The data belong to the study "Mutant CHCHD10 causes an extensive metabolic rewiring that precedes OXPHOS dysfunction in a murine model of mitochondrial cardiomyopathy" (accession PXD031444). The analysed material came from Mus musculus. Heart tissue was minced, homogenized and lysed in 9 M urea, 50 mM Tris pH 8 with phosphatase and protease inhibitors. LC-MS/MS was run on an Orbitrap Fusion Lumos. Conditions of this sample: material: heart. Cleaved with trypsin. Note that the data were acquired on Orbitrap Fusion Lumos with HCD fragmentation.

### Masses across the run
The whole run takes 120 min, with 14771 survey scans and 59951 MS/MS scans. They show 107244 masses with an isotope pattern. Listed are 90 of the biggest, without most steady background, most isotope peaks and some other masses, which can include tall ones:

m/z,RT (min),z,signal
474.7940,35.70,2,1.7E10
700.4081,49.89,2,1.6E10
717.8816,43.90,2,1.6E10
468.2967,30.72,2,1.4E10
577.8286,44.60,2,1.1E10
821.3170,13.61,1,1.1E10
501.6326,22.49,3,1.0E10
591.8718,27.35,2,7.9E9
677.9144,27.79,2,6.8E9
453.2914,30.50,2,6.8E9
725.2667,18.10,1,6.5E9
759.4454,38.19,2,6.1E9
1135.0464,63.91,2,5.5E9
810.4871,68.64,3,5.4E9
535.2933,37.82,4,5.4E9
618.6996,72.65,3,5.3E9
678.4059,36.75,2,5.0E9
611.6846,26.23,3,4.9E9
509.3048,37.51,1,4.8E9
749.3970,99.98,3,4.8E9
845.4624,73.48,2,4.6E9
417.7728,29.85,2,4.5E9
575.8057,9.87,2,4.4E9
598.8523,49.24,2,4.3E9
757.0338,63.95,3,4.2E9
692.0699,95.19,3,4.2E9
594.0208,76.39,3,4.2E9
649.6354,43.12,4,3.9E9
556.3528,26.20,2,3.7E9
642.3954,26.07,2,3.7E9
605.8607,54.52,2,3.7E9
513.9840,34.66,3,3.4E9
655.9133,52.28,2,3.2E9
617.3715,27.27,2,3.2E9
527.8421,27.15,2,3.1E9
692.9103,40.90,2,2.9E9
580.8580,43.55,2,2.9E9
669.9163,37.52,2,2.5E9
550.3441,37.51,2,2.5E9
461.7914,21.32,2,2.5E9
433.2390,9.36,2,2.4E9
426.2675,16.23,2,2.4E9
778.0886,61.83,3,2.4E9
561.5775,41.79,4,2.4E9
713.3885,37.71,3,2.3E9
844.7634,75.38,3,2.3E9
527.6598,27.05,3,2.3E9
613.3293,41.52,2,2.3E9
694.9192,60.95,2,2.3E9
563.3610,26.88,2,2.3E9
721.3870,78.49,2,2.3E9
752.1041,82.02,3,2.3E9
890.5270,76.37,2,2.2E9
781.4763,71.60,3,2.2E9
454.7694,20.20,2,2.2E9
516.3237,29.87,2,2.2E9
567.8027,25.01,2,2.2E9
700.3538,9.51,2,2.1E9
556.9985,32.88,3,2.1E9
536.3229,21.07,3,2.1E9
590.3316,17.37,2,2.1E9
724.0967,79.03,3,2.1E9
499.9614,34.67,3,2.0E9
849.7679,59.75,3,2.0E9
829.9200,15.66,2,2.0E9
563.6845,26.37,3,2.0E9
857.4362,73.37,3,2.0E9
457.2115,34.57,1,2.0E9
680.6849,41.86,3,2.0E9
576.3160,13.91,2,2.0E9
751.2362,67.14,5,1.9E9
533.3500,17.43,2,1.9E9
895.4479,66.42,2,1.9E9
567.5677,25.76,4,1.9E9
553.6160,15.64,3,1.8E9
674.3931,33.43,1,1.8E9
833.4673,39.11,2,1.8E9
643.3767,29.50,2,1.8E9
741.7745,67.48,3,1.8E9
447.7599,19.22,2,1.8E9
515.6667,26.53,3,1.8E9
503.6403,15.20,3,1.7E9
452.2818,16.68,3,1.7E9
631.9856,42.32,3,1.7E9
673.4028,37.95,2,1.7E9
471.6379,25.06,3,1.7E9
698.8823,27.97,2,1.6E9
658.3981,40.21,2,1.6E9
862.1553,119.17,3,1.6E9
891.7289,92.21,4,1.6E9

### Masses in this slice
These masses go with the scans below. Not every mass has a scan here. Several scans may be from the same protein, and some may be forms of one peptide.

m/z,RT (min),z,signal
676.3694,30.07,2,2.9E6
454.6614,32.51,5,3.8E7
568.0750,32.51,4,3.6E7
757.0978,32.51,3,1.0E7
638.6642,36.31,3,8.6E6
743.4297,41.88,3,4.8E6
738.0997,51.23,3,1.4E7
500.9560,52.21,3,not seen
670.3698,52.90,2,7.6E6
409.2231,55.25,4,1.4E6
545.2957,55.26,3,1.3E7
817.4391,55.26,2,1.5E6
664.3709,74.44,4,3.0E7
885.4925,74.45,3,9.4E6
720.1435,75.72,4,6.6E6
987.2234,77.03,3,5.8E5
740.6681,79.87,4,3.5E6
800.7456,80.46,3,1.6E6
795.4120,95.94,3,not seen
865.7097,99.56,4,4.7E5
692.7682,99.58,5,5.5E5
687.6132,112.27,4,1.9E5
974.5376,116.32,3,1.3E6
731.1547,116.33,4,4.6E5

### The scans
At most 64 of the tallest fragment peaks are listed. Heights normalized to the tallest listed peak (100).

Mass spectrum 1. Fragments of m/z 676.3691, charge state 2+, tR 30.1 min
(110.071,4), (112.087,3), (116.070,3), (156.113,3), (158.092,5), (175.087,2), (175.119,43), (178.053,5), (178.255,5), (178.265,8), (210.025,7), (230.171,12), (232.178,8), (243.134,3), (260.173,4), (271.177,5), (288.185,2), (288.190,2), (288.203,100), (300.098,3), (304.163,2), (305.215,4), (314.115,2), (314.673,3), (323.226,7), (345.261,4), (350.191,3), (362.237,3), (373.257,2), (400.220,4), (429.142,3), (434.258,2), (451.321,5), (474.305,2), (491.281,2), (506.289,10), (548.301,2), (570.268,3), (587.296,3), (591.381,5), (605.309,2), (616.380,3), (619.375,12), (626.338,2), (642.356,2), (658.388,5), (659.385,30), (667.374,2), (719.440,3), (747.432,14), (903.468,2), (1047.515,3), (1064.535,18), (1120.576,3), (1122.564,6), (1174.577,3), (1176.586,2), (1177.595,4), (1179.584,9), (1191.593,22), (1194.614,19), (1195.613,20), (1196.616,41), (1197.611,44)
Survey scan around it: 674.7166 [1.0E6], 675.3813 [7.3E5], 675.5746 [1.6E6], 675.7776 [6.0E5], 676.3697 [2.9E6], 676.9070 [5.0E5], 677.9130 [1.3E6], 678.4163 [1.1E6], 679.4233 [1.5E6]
Ions assigned: 175.119 -> y1; 288.203 -> y2; 605.309 -> y4; 903.468 -> y7; 362.237 -> b1; 506.289 -> b3; 619.375 -> b4; 747.432 -> b5; 1064.535 -> b7; 158.092 -> y1-NH3; 271.177 -> y2-NH3; 587.296 -> y4-H2O; 1047.515 -> b7-NH3; 591.381 -> a4; 719.440 -> a5; 112.087 -> imm(R-NH3); 305.215 -> intact tag
Best match: (tmtpro)-GSGIQW(ox)DLR - moderate, 75%; alternatively other - very low, 25%

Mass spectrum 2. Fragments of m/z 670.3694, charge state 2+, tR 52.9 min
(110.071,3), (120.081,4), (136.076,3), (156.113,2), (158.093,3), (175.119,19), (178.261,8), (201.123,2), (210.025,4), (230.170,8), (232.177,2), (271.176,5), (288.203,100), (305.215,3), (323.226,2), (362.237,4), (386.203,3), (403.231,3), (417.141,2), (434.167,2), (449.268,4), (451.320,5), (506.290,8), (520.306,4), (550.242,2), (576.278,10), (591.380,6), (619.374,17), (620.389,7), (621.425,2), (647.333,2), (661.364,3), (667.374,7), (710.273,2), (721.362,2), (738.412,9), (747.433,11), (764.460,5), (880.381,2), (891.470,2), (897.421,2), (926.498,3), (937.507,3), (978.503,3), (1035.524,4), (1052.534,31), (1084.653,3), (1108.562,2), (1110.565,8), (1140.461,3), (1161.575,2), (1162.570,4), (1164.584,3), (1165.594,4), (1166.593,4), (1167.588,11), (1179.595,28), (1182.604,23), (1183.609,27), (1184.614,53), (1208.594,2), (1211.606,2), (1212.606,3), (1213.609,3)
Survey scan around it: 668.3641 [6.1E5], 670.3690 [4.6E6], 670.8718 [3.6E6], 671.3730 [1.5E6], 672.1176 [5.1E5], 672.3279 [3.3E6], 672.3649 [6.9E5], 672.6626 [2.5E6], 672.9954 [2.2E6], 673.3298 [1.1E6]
Ions assigned: 175.119 -> y1; 288.203 -> y2; 403.231 -> y3; 721.362 -> y5; 891.470 -> y7; 978.503 -> y8; 362.237 -> b1; 449.268 -> b2; 506.290 -> b3; 619.374 -> b4; 747.433 -> b5; 937.507 -> b6; 1052.534 -> b7; 158.093 -> y1-NH3; 271.176 -> y2-NH3; 386.203 -> y3-NH3; 576.278 -> y4-NH3; 591.380 -> a4; 661.364 -> prec-H2O++; 434.167 -> internal QW(kyn)D; 305.215 -> intact tag
Best match: (tmtpro)-GSGIQW(kyn)DLR - high, 90%

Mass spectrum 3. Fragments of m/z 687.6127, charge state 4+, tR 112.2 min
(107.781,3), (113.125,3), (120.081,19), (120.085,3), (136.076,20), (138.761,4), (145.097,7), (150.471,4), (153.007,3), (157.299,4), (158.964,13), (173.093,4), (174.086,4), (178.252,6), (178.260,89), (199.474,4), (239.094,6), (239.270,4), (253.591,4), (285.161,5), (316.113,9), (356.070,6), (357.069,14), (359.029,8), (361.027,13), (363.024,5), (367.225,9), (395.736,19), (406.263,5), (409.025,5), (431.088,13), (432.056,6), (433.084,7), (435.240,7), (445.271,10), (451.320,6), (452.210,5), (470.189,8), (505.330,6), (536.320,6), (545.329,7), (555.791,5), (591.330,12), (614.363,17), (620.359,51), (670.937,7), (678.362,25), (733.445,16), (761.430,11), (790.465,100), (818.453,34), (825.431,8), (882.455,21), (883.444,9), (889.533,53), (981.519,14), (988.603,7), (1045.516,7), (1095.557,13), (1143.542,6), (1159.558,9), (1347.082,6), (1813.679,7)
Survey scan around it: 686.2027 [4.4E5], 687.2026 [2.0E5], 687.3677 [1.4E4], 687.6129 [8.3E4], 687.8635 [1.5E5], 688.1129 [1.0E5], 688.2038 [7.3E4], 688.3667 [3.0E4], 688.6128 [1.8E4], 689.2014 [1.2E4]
Ions assigned: 435.240 -> y3; 591.330 -> y5; 678.362 -> y6; 825.431 -> y7; 882.455 -> y8; 1045.516 -> y9; 1159.558 -> y10; 406.263 -> b1; 505.330 -> b2; 620.359 -> b3; 733.445 -> b4; 790.465 -> b5; 889.533 -> b6; 988.603 -> b7; 614.363 -> y6-CH4SO; 761.430 -> y7-CH4SO; 818.453 -> y8-CH4SO; 981.519 -> y9-CH4SO; 1095.557 -> y10-CH4SO; 145.097 -> internal TA-CO; 173.093 -> internal TA; 316.113 -> internal AED; 120.081 -> imm(F); 136.076 -> imm(Y)
Best match: (tmtpro)-TVDIGVVTAEDALNYGFSGVM(ox)LR - very high, 99%

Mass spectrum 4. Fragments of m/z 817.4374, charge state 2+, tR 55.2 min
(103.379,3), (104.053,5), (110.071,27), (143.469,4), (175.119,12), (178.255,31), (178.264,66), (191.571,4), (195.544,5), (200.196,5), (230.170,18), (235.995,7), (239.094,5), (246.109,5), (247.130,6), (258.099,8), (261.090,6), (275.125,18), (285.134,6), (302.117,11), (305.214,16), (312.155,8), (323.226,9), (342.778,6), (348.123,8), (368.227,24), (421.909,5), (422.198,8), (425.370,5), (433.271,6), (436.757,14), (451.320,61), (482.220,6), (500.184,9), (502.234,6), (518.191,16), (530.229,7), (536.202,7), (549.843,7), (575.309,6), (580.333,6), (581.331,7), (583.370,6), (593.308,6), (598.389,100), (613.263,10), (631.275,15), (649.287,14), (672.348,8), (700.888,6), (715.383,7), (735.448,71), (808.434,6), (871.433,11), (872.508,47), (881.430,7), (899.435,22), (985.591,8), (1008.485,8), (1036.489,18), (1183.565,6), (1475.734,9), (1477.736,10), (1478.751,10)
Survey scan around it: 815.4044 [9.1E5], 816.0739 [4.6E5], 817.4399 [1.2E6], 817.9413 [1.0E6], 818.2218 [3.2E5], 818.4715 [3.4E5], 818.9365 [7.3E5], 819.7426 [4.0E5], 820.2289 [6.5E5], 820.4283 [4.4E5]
Ions assigned: 451.320 -> y1; 598.389 -> y2; 735.448 -> y3; 872.508 -> y4; 985.591 -> y5; 549.843 -> y6++; 536.202 -> b5; 649.287 -> b6; 899.435 -> b8; 1036.489 -> b9; 1183.565 -> b10; 302.117 -> b3-H2O; 518.191 -> b5-H2O; 631.275 -> b6-H2O; 871.433 -> a8; 808.434 -> prec-H2O++; 247.130 -> internal HH-CO; 261.090 -> internal ME; 275.125 -> internal HH; 285.134 -> internal HF; 348.123 -> internal SME; 104.053 -> imm(M); 110.071 -> imm(H); 305.214 -> intact tag
Best match: TSMESLIHHFK(tmtpro) - very high, 99%

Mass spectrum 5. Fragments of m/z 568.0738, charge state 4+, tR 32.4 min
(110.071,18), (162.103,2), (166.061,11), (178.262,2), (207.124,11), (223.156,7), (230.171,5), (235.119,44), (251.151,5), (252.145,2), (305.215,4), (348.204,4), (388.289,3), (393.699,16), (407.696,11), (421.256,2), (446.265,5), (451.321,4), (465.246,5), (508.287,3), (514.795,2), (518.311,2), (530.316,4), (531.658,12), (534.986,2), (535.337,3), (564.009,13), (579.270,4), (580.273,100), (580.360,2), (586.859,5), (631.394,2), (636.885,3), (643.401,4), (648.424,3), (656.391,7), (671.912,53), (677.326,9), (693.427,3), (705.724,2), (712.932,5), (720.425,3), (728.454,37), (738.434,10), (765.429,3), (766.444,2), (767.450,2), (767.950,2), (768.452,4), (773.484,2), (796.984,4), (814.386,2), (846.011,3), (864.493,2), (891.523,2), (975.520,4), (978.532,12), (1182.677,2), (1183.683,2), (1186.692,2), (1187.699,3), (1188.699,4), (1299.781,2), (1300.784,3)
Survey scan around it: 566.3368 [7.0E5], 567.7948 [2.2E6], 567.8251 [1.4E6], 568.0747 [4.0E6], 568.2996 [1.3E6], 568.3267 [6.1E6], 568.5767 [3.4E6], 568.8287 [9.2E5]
Ions assigned: 451.321 -> y1; 580.360 -> y2; 738.434 -> y4; 530.316 -> y6++; 586.859 -> y7++; 643.401 -> y8++; 671.912 -> y9++; 728.454 -> y10++; 796.984 -> y11++; 531.658 -> y11+++; 564.009 -> y12+++; 465.246 -> b1; 580.273 -> b2; 677.326 -> b3; 814.386 -> b4; 407.696 -> b4++; 720.425 -> y4-H2O; 207.124 -> internal PH-CO; 223.156 -> internal HI-CO; 235.119 -> internal PH; 251.151 -> internal HI; 348.204 -> internal PHI; 421.256 -> internal HIGL; 518.311 -> internal PHIGL; 631.394 -> internal PHIGLL; 110.071 -> imm(H); 305.215 -> intact tag
Best match: (tmtpro)-C(cam)DPHIGLLHR(me2)GTEK(tmtpro) - high, 90%

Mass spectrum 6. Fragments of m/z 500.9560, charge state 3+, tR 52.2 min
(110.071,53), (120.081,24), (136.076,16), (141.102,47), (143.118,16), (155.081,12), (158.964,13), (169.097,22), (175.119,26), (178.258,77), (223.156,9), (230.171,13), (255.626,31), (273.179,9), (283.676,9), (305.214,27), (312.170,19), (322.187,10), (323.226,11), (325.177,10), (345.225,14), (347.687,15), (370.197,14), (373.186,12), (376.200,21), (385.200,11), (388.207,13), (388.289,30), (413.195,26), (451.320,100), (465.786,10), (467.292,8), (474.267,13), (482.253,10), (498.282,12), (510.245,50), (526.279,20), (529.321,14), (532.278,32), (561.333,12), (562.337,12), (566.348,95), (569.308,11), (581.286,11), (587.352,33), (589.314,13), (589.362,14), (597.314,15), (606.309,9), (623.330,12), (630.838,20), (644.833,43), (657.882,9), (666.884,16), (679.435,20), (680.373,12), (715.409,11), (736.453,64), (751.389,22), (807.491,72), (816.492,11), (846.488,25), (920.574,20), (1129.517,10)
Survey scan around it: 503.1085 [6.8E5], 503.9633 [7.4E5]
Ions assigned: 451.320 -> y1; 566.348 -> y2; 283.676 -> y2++; 679.435 -> y3; 736.453 -> y4; 807.491 -> y5; 920.574 -> y6; 529.321 -> y7++; 666.884 -> y10++; 715.409 -> y11++; 169.097 -> b2; 373.186 -> b4; 581.286 -> b6; 347.687 -> b7++; 657.882 -> y10-H2O++; 141.102 -> a2; 155.081 -> internal PG; 322.187 -> internal AHL; 413.195 -> internal GFAH; 510.245 -> internal PGFAH; 623.330 -> internal PGFAHL; 110.071 -> imm(H); 120.081 -> imm(F); 305.214 -> intact tag
Best match: APGFAHLAGLDK(tmtpro) - very high, 99%

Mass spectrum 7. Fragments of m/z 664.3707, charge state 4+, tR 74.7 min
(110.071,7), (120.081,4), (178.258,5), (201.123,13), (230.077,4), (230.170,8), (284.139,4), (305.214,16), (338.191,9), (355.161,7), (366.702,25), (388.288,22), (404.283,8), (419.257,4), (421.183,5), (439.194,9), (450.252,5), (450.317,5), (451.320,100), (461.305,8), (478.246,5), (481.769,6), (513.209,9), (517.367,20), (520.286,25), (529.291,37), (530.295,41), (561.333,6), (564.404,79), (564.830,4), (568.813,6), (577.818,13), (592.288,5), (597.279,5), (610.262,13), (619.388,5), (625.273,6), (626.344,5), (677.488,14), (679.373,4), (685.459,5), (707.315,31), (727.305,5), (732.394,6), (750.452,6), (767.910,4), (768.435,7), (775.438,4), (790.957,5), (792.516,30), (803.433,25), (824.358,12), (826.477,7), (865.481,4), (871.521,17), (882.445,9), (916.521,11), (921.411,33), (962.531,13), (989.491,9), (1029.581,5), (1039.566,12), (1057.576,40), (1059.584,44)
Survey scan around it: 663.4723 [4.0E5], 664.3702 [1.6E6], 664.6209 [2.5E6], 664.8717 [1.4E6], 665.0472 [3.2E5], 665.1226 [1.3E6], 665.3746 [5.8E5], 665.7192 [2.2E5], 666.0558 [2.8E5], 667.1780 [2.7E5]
Ions assigned: 451.320 -> y1; 564.404 -> y2; 677.488 -> y3; 792.516 -> y4; 439.194 -> b4; 625.273 -> b5; 1057.576 -> b6; 529.291 -> b6++; 577.818 -> b7++; 626.344 -> b8++; 450.252 -> b9+++; 767.910 -> b10++; 882.445 -> b12++; 989.491 -> b14++; 421.183 -> b4-H2O; 1039.566 -> b6-H2O; 520.286 -> b6-H2O++; 568.813 -> b7-H2O++; 597.279 -> a5; 1029.581 -> a6; 230.077 -> internal ND; 284.139 -> internal PW; 478.246 -> internal PPPW; 513.209 -> internal PWND; 592.288 -> internal PPPWN; 610.262 -> internal PPWND; 619.388 -> internal WK(tmtpro); 707.315 -> internal PPPWND; 727.305 -> internal PWNDVD; 110.071 -> imm(H); 305.214 -> intact tag
Best match: ETAHWK(tmtpro)PPPWNDVDILK(tmtpro) - very high, 99%

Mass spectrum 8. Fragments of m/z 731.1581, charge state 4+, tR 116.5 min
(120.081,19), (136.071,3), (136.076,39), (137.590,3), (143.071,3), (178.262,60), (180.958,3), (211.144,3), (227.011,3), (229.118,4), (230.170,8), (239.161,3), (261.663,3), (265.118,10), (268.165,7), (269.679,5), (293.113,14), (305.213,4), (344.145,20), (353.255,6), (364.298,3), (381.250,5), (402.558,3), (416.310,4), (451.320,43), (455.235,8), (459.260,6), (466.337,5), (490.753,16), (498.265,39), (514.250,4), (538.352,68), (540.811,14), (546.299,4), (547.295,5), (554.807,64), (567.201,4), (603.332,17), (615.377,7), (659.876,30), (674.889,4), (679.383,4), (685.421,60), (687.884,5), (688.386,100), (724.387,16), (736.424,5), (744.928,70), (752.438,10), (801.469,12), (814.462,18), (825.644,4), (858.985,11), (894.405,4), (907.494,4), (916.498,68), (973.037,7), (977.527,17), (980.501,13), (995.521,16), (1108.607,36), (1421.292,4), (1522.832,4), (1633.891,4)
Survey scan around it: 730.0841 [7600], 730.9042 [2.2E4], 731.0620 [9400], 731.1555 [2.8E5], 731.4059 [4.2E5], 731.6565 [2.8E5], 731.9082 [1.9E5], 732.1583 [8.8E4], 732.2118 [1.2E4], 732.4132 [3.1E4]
Ions assigned: 451.320 -> y1; 538.352 -> y2; 269.679 -> y2++; 685.421 -> y3; 814.462 -> y4; 977.527 -> y5; 907.494 -> y13++; 615.377 -> b4; 752.438 -> b5; 995.521 -> b7; 498.265 -> b7++; 1108.607 -> b8; 554.807 -> b8++; 603.332 -> b9++; 659.876 -> b10++; 688.386 -> b11++; 744.928 -> b12++; 801.469 -> b13++; 858.985 -> b14++; 916.498 -> b15++; 973.037 -> b16++; 546.299 -> b8-NH3++; 679.383 -> b11-H2O++; 211.144 -> internal LP; 229.118 -> internal DL; 265.118 -> internal YE-CO; 268.165 -> internal PLG; 293.113 -> internal YE; 344.145 -> internal LDD; 381.250 -> internal LPLG; 120.081 -> imm(F); 136.076 -> imm(Y); 305.213 -> intact tag
Best match: (tmtpro)-PGGVHQDLPLGLLDDIYEFSK(tmtpro) - very high, 99%

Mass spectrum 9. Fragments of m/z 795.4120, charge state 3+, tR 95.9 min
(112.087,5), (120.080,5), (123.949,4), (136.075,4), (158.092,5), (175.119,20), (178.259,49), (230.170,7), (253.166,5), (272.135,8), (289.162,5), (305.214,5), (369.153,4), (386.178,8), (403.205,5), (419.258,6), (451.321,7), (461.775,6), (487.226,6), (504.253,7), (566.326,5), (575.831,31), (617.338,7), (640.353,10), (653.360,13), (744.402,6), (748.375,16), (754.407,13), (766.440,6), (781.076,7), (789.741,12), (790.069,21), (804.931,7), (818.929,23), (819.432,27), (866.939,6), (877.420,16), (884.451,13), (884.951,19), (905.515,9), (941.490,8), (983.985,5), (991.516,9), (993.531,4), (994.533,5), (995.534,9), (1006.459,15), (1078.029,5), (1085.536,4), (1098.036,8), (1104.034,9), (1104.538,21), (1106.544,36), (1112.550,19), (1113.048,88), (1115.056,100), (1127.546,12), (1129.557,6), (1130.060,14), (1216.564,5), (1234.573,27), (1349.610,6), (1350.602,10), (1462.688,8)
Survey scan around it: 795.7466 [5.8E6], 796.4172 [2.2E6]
Ions assigned: 175.119 -> y1; 289.162 -> y2; 403.205 -> y3; 504.253 -> y4; 617.338 -> y5; 748.375 -> y6; 877.420 -> y7; 1006.459 -> y8; 1234.573 -> y10; 1349.610 -> y11; 1462.688 -> y12; 419.258 -> b1; 566.326 -> b2; 653.360 -> b3; 766.440 -> b4; 461.775 -> b5++; 575.831 -> b7++; 640.353 -> b8++; 754.407 -> b10++; 818.929 -> b11++; 884.451 -> b12++; 991.516 -> b14++; 158.092 -> y1-NH3; 272.135 -> y2-NH3; 386.178 -> y3-NH3; 487.226 -> y4-NH3; 1216.564 -> y10-H2O; 905.515 -> b5-NH3; 789.741 -> prec-NH3+++; 112.087 -> imm(R-NH3); 120.080 -> imm(F); 305.214 -> intact tag; 790.069 -> prec-NH3+++ isotope; 819.432 -> b11++ isotope; 884.951 -> b12++ isotope; 1350.602 -> y11 isotope
Best match: (tmtpro)-NFSLRIDEVEEMLTNNR - very high, 99%

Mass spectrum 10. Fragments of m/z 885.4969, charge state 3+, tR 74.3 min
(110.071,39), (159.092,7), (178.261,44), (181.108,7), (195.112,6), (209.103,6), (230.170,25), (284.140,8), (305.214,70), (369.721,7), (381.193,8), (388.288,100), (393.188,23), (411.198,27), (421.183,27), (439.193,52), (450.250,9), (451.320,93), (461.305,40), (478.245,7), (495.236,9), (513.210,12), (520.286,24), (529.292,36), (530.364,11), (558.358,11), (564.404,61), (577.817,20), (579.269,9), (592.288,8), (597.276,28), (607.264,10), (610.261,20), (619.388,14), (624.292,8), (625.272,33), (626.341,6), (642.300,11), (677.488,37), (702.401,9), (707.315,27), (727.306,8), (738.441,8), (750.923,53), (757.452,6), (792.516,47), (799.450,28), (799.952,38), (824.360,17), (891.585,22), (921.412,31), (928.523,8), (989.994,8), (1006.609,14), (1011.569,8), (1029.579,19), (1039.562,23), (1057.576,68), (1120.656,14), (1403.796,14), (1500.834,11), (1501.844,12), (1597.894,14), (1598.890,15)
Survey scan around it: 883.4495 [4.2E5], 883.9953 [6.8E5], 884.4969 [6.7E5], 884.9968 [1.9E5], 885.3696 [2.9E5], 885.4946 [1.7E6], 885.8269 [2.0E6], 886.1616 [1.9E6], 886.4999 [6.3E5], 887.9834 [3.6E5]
The same neutral mass as scan 7, at another charge and at about the same time. Recurring here: that scan's b6, b6++, b7++, b8++, y1, y2, y3 and y4.
Ions assigned: 451.320 -> y1; 564.404 -> y2; 677.488 -> y3; 792.516 -> y4; 891.585 -> y5; 1006.609 -> y6; 1120.656 -> y7; 1403.796 -> y9; 702.401 -> y9++; 1500.834 -> y10; 750.923 -> y10++; 1597.894 -> y11; 799.450 -> y11++; 439.193 -> b4; 625.272 -> b5; 1057.576 -> b6; 529.292 -> b6++; 577.817 -> b7++; 626.341 -> b8++; 421.183 -> b4-H2O; 607.264 -> b5-H2O; 1039.562 -> b6-H2O; 520.286 -> b6-H2O++; 411.198 -> a4; 597.276 -> a5; 1029.579 -> a6; 181.108 -> internal AH-CO; 195.112 -> internal PP; 209.103 -> internal AH; 284.140 -> internal PW; 381.193 -> internal PPW; 478.245 -> internal PPPW; 495.236 -> internal PPWN; 513.210 -> internal PWND; 530.364 -> internal K(tmtpro)P; 592.288 -> internal PPPWN; 610.261 -> internal PPWND; 619.388 -> internal WK(tmtpro); 707.315 -> internal PPPWND; 727.306 -> internal PWNDVD; 110.071 -> imm(H); 159.092 -> imm(W); 305.214 -> intact tag; 799.952 -> y11++ isotope; 1501.844 -> y10 isotope; 1598.890 -> y11 isotope
Best match: ETAHWK(tmtpro)PPPWNDVDILK(tmtpro) - very high, 99%

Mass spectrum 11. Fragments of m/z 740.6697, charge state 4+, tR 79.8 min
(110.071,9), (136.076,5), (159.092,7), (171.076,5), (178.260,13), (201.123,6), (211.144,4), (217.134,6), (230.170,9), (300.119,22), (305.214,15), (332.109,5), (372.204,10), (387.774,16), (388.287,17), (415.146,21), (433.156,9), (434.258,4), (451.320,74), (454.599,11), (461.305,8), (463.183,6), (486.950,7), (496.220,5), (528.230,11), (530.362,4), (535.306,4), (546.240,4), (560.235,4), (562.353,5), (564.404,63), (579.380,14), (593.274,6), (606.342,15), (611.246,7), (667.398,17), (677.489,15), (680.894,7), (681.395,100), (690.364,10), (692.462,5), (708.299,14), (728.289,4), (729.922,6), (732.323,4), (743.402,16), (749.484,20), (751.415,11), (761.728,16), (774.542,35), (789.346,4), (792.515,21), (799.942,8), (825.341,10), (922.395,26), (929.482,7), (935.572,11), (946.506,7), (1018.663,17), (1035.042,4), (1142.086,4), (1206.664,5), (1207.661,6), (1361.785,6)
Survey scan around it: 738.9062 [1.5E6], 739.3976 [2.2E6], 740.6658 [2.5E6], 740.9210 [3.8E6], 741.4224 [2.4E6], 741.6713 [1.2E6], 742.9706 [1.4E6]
Compared with scan 10, the neutral mass is about 305.18 Da heavier. Recurring here: scan 10's y1, y2, y3 and y4.
Ions assigned: 451.320 -> y1; 564.404 -> y2; 677.489 -> y3; 792.515 -> y4; 751.415 -> y10++; 799.942 -> y11++; 434.258 -> b1; 535.306 -> b2; 606.342 -> b3; 743.402 -> b4; 372.204 -> b4++; 929.482 -> b5; 1361.785 -> b6; 681.395 -> b6++; 454.599 -> b6+++; 729.922 -> b7++; 486.950 -> b7+++; 1035.042 -> b12++; 690.364 -> b12+++; 1142.086 -> b14++; 761.728 -> b14+++; 496.220 -> internal PPWN(deam); 530.362 -> internal K(tmtpro)P; 593.274 -> internal PPPWN(deam); 611.246 -> internal PPWN(deam)D; 708.299 -> internal PPPWN(deam)D; 728.289 -> internal PWN(deam)DVD; 110.071 -> imm(H); 159.092 -> imm(W); 305.214 -> intact tag
Best match: (tmtpro)-ETAHWK(tmtpro)PPPWN(deam)DVDILK(tmtpro) - high, 90%

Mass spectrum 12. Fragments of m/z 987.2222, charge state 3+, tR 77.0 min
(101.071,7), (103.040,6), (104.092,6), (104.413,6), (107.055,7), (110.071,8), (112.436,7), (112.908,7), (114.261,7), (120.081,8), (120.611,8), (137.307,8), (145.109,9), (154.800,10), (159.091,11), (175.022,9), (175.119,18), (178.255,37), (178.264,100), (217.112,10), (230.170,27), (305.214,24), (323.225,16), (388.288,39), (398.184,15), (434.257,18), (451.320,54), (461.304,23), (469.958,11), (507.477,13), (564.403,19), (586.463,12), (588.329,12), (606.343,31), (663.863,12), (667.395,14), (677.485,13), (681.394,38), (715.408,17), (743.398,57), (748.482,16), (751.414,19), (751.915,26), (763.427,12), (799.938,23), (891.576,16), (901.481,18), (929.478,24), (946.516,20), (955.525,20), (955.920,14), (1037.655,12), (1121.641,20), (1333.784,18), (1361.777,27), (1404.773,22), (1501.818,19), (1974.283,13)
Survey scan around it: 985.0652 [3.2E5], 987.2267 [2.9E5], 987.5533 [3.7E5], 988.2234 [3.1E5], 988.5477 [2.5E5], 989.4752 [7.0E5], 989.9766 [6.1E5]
Same neutral mass as scan 11, in a different charge state, but 3 min earlier. Shared peaks include scan 11's b5, b6, b6++, y1, y2, y3, y10++ and y11++.
Ions assigned: 451.320 -> y1; 564.403 -> y2; 677.485 -> y3; 891.576 -> y5; 1121.641 -> y7; 1404.773 -> y9; 1501.818 -> y10; 751.414 -> y10++; 799.938 -> y11++; 434.257 -> b1; 606.343 -> b3; 743.398 -> b4; 929.478 -> b5; 1361.777 -> b6; 681.394 -> b6++; 588.329 -> b3-H2O; 715.408 -> a4; 901.481 -> a5; 1333.784 -> a6; 110.071 -> imm(H); 159.091 -> imm(W); 305.214 -> intact tag; 751.915 -> y10++ isotope
Best match: (tmtpro)-ETAHWK(tmtpro)PPPWN(deam)DVDILK(tmtpro) - high, 95%

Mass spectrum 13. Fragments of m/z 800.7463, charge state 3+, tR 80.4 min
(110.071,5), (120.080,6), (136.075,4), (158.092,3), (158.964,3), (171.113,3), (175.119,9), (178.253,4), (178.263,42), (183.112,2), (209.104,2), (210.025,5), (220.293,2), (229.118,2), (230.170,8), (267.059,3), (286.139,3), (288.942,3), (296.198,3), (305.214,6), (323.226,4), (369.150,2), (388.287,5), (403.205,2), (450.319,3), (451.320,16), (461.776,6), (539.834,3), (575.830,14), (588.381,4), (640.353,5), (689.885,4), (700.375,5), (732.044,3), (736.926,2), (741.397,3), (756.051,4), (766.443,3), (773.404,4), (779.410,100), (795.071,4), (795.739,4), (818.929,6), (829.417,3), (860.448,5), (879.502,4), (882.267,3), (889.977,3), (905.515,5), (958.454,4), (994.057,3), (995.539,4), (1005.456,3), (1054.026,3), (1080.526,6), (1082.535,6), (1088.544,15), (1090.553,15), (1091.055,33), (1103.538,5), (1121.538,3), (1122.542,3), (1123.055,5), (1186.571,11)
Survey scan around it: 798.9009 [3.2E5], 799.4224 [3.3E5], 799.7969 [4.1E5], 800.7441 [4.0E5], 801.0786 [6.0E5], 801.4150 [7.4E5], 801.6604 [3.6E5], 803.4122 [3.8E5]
Compared with scan 9, the neutral mass is about 16.00 Da heavier. Recurring here: that scan's b4, b5++, b7++, b8++, b11++, y1 and y3.
Ions assigned: 175.119 -> y1; 403.205 -> y3; 766.443 -> b4; 461.776 -> b5++; 575.830 -> b7++; 640.353 -> b8++; 689.885 -> b9++; 818.929 -> b11++; 158.092 -> y1-NH3; 700.375 -> y6-CH4SO; 829.417 -> y7-CH4SO; 958.454 -> y8-CH4SO; 1186.571 -> y10-CH4SO; 905.515 -> b5-NH3; 779.410 -> prec-CH4SO+++; 795.071 -> prec-NH3+++; 120.080 -> imm(F); 305.214 -> intact tag
Best match: (tmtpro)-NFSLRIDEVEEM(ox)LTNNR - very high, 99%

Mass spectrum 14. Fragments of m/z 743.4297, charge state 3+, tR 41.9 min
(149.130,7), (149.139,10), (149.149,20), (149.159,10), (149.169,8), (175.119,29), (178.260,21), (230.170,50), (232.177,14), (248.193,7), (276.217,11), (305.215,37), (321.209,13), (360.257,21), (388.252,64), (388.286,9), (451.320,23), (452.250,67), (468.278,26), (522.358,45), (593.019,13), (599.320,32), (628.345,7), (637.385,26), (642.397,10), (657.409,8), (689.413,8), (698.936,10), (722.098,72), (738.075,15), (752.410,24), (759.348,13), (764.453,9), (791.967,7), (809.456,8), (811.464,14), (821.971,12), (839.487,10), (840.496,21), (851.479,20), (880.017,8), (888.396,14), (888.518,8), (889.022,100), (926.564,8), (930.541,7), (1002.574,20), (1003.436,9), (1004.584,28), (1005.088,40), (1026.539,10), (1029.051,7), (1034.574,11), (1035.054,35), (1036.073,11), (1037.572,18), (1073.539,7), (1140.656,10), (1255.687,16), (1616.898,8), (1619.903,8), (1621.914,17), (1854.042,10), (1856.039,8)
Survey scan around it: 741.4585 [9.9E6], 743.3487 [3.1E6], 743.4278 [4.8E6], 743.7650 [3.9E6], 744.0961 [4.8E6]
Ions assigned: 451.320 -> y1; 522.358 -> y2; 637.385 -> y3; 752.410 -> y4; 851.479 -> y5; 642.397 -> y6++; 698.936 -> y7++; 791.967 -> y9++; 840.496 -> y10++; 889.022 -> y11++; 593.019 -> y11+++; 452.250 -> b1; 689.413 -> b7++; 880.017 -> y11-H2O++; 628.345 -> b3-H2O; 722.098 -> prec-CH4SO+++; 926.564 -> internal PPGEIK(tmtpro); 305.215 -> intact tag
Best match: (tmtpro)-M(ox)PPGEIK(tmtpro)VDDAK(tmtpro) - very high, 99%

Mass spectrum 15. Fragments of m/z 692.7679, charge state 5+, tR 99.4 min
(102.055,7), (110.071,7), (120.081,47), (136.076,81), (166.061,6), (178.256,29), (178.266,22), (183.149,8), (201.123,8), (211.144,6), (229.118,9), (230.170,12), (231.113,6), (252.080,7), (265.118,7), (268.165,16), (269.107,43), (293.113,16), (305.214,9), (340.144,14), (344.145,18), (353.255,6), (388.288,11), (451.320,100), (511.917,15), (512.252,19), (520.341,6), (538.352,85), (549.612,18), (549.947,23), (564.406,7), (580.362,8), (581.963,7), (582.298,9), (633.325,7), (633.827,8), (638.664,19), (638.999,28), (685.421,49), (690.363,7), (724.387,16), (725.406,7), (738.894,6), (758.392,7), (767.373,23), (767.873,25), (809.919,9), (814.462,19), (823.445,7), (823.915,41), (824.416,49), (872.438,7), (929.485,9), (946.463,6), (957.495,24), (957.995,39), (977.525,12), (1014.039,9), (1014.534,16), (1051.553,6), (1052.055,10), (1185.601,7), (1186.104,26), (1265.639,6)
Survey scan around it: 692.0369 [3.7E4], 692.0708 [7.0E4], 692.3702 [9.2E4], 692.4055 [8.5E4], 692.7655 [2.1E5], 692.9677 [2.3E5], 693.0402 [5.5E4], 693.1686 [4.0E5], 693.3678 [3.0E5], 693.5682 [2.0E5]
Compared with scan 8, this peptide measures about 538.20 Da heavier. Recurring here: that scan's y1, y2, y3, y4 and y5. Shifted by that mass, divided by the ion's charge: scan 8's b7++ to 767.373 (b14++ here), b8++ to 823.915 (b15++ here), b9++ to 872.438 (b16++ here), b11++ to 957.495 (b18++ here), b12++ to 1014.039 (b19++ here).
Ions assigned: 451.320 -> y1; 538.352 -> y2; 685.421 -> y3; 814.462 -> y4; 977.525 -> y5; 269.107 -> b2; 340.144 -> b3; 767.373 -> b14++; 511.917 -> b14+++; 823.915 -> b15++; 549.612 -> b15+++; 872.438 -> b16++; 581.963 -> b16+++; 957.495 -> b18++; 638.664 -> b18+++; 1014.039 -> b19++; 1185.601 -> b22++; 520.341 -> y2-H2O; 183.149 -> internal LP-CO; 201.123 -> internal DL-CO; 211.144 -> internal LP; 229.118 -> internal DL; 265.118 -> internal YE-CO; 268.165 -> internal PLG; 293.113 -> internal YE; 344.145 -> internal LDD; 102.055 -> imm(E); 110.071 -> imm(H); 120.081 -> imm(F); 136.076 -> imm(Y); 305.214 -> intact tag; 512.252 -> b14+++ isotope; 549.947 -> b15+++ isotope; 582.298 -> b16+++ isotope; 638.999 -> b18+++ isotope; 767.873 -> b14++ isotope; 824.416 -> b15++ isotope; 957.995 -> b18++ isotope; 1014.534 -> b19++ isotope
Best match: MHAAYIRPGGVHQDLPLGLLDDIYEFSK(tmtpro) - high, 90%

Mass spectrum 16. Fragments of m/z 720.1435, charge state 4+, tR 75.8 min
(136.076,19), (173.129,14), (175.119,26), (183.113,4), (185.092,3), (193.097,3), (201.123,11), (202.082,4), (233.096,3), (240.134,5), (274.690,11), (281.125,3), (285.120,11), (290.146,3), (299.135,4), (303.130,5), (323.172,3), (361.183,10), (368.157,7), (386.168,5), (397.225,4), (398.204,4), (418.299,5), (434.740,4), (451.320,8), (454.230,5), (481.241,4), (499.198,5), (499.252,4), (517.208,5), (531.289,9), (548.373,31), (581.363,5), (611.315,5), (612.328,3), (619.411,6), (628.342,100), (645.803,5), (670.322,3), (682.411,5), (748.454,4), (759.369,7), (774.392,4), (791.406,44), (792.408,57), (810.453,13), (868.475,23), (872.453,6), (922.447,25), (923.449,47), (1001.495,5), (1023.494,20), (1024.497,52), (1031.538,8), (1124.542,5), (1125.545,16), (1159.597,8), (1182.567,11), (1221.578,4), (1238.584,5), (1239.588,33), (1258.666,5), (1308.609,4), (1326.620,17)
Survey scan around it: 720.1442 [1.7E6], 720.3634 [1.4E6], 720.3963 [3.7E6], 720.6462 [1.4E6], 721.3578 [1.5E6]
Ions assigned: 451.320 -> y1; 548.373 -> y2; 274.690 -> y2++; 619.411 -> y3; 748.454 -> y4; 810.453 -> y13++; 418.299 -> b1; 581.363 -> b2; 682.411 -> b3; 868.475 -> b5; 1031.538 -> b6; 1159.597 -> b7; 1258.666 -> b8; 136.076 -> imm(Y)
Best match: (tmtpro)-LYTEGYQVPPGATYTAIEAPK(tmtpro) - very high, 99%

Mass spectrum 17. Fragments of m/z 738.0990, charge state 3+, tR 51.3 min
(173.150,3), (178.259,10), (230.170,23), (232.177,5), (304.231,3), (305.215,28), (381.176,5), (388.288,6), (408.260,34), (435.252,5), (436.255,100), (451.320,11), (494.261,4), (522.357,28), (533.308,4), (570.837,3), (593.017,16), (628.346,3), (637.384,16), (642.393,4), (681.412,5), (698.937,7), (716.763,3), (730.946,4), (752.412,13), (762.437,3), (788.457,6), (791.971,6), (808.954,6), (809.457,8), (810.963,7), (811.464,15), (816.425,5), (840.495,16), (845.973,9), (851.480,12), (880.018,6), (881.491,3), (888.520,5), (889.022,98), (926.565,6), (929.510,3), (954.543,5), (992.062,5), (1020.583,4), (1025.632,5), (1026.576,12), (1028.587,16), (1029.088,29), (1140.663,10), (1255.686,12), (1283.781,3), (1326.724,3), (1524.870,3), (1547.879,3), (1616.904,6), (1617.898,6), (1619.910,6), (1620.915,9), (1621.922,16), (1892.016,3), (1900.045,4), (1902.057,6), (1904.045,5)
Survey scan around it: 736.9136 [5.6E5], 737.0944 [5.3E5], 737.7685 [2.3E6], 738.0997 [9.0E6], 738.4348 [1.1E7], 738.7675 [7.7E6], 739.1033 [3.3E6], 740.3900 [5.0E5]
Against scan 14, the neutral mass is about 15.99 Da lighter. The peaks in common include scan 14's y4, y5, y6++, y7++, y9++, y10++, y11++ and y11+++. Moved by the same mass, divided by the ion's charge: that scan's b1 to 436.255, b7++ to 681.412.
Ions assigned: 451.320 -> y1; 522.357 -> y2; 637.384 -> y3; 752.412 -> y4; 851.480 -> y5; 1283.781 -> y6; 642.393 -> y6++; 698.937 -> y7++; 791.971 -> y9++; 840.495 -> y10++; 889.022 -> y11++; 593.017 -> y11+++; 436.255 -> b1; 533.308 -> b2; 816.425 -> b5; 929.510 -> b6; 681.412 -> b7++; 730.946 -> b8++; 788.457 -> b9++; 845.973 -> b10++; 881.491 -> b11++; 880.018 -> y11-H2O++; 408.260 -> a1; 381.176 -> internal PPGE; 494.261 -> internal PPGEI; 762.437 -> internal K(tmtpro)VDD; 926.565 -> internal PPGEIK(tmtpro); 305.215 -> intact tag
Best match: (tmtpro)-MPPGEIK(tmtpro)VDDAK(tmtpro) - very high, 99%

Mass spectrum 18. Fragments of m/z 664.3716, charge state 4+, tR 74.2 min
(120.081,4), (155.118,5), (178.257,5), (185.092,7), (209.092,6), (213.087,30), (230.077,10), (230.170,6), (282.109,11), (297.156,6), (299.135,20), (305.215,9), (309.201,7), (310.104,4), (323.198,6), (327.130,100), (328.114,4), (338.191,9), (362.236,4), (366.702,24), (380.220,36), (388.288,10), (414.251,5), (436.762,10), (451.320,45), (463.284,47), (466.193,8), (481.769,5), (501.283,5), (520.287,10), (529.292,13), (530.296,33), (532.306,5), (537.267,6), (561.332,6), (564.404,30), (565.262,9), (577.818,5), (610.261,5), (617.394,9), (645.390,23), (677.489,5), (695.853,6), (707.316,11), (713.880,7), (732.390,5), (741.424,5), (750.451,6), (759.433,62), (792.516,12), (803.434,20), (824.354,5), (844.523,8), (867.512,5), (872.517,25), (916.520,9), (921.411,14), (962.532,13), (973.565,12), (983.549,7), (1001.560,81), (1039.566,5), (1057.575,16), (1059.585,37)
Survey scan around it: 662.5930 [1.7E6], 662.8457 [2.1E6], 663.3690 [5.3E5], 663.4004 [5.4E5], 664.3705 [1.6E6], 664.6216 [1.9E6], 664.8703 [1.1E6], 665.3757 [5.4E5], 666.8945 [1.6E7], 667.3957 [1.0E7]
The same precursor as scan 7. Recurring here: scan 7's b6, b6++, b7++, y1, y2, y3 and y4.
Ions assigned: 451.320 -> y1; 564.404 -> y2; 677.489 -> y3; 792.516 -> y4; 1057.575 -> b6; 529.292 -> b6++; 577.818 -> b7++; 213.087 -> b2-H2O; 1039.566 -> b6-H2O; 520.287 -> b6-H2O++; 305.215 -> intact tag
Best match: ETAHWK(tmtpro)PPPWNDVDILK(tmtpro) - high, 90%

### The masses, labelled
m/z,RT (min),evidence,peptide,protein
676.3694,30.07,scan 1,(tmtpro)-GSGIQW(ox)DLR (uncertain),"Ndufs2, if the peptide is right"
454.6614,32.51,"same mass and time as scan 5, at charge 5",(tmtpro)-C(cam)DPHIGLLHR(me2)GTEK(tmtpro),Ndufs2
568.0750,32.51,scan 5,(tmtpro)-C(cam)DPHIGLLHR(me2)GTEK(tmtpro),Ndufs2
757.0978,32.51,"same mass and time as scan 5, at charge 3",(tmtpro)-C(cam)DPHIGLLHR(me2)GTEK(tmtpro),Ndufs2
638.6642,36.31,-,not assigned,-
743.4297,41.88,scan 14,(tmtpro)-M(ox)PPGEIK(tmtpro)VDDAK(tmtpro),Ndufs2
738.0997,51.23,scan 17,(tmtpro)-MPPGEIK(tmtpro)VDDAK(tmtpro),Ndufs2
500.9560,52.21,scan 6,APGFAHLAGLDK(tmtpro),Ndufs2
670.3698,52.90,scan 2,(tmtpro)-GSGIQW(kyn)DLR,Ndufs2
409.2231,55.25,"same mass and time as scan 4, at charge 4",TSMESLIHHFK(tmtpro),Ndufs2
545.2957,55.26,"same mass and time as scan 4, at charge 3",TSMESLIHHFK(tmtpro),Ndufs2
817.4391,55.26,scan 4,TSMESLIHHFK(tmtpro),Ndufs2
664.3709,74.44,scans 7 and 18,ETAHWK(tmtpro)PPPWNDVDILK(tmtpro),Ndufs2
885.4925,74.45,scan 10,ETAHWK(tmtpro)PPPWNDVDILK(tmtpro),Ndufs2
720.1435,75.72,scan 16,(tmtpro)-LYTEGYQVPPGATYTAIEAPK(tmtpro),Ndufs2
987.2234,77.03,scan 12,(tmtpro)-ETAHWK(tmtpro)PPPWN(deam)DVDILK(tmtpro),Ndufs2
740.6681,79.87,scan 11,(tmtpro)-ETAHWK(tmtpro)PPPWN(deam)DVDILK(tmtpro),Ndufs2
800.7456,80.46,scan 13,(tmtpro)-NFSLRIDEVEEM(ox)LTNNR,Ndufs2
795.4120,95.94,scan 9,(tmtpro)-NFSLRIDEVEEMLTNNR,Ndufs2
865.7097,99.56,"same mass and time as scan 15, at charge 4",MHAAYIRPGGVHQDLPLGLLDDIYEFSK(tmtpro),Ndufs2
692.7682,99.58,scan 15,MHAAYIRPGGVHQDLPLGLLDDIYEFSK(tmtpro),Ndufs2
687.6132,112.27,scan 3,(tmtpro)-TVDIGVVTAEDALNYGFSGVM(ox)LR,Ndufs2
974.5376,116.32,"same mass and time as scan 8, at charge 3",(tmtpro)-PGGVHQDLPLGLLDDIYEFSK(tmtpro),Ndufs2
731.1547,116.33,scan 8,(tmtpro)-PGGVHQDLPLGLLDDIYEFSK(tmtpro),Ndufs2

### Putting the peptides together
- Scans 2, 3, 4, 5, 6, 7, 8, 9, 10, 11, 12, 13, 14, 15, 16, 17 and 18: 11 peptides of NADH dehydrogenase [ubiquinone] iron-sulfur protein 2, mitochondrial (Ndufs2, Q91WD5). These scans cover residues 57-73, 109-122, 222-266, 272-303, 351-362, 373-404 and 426-437 of its 463 residues. Scan 1 may belong here too.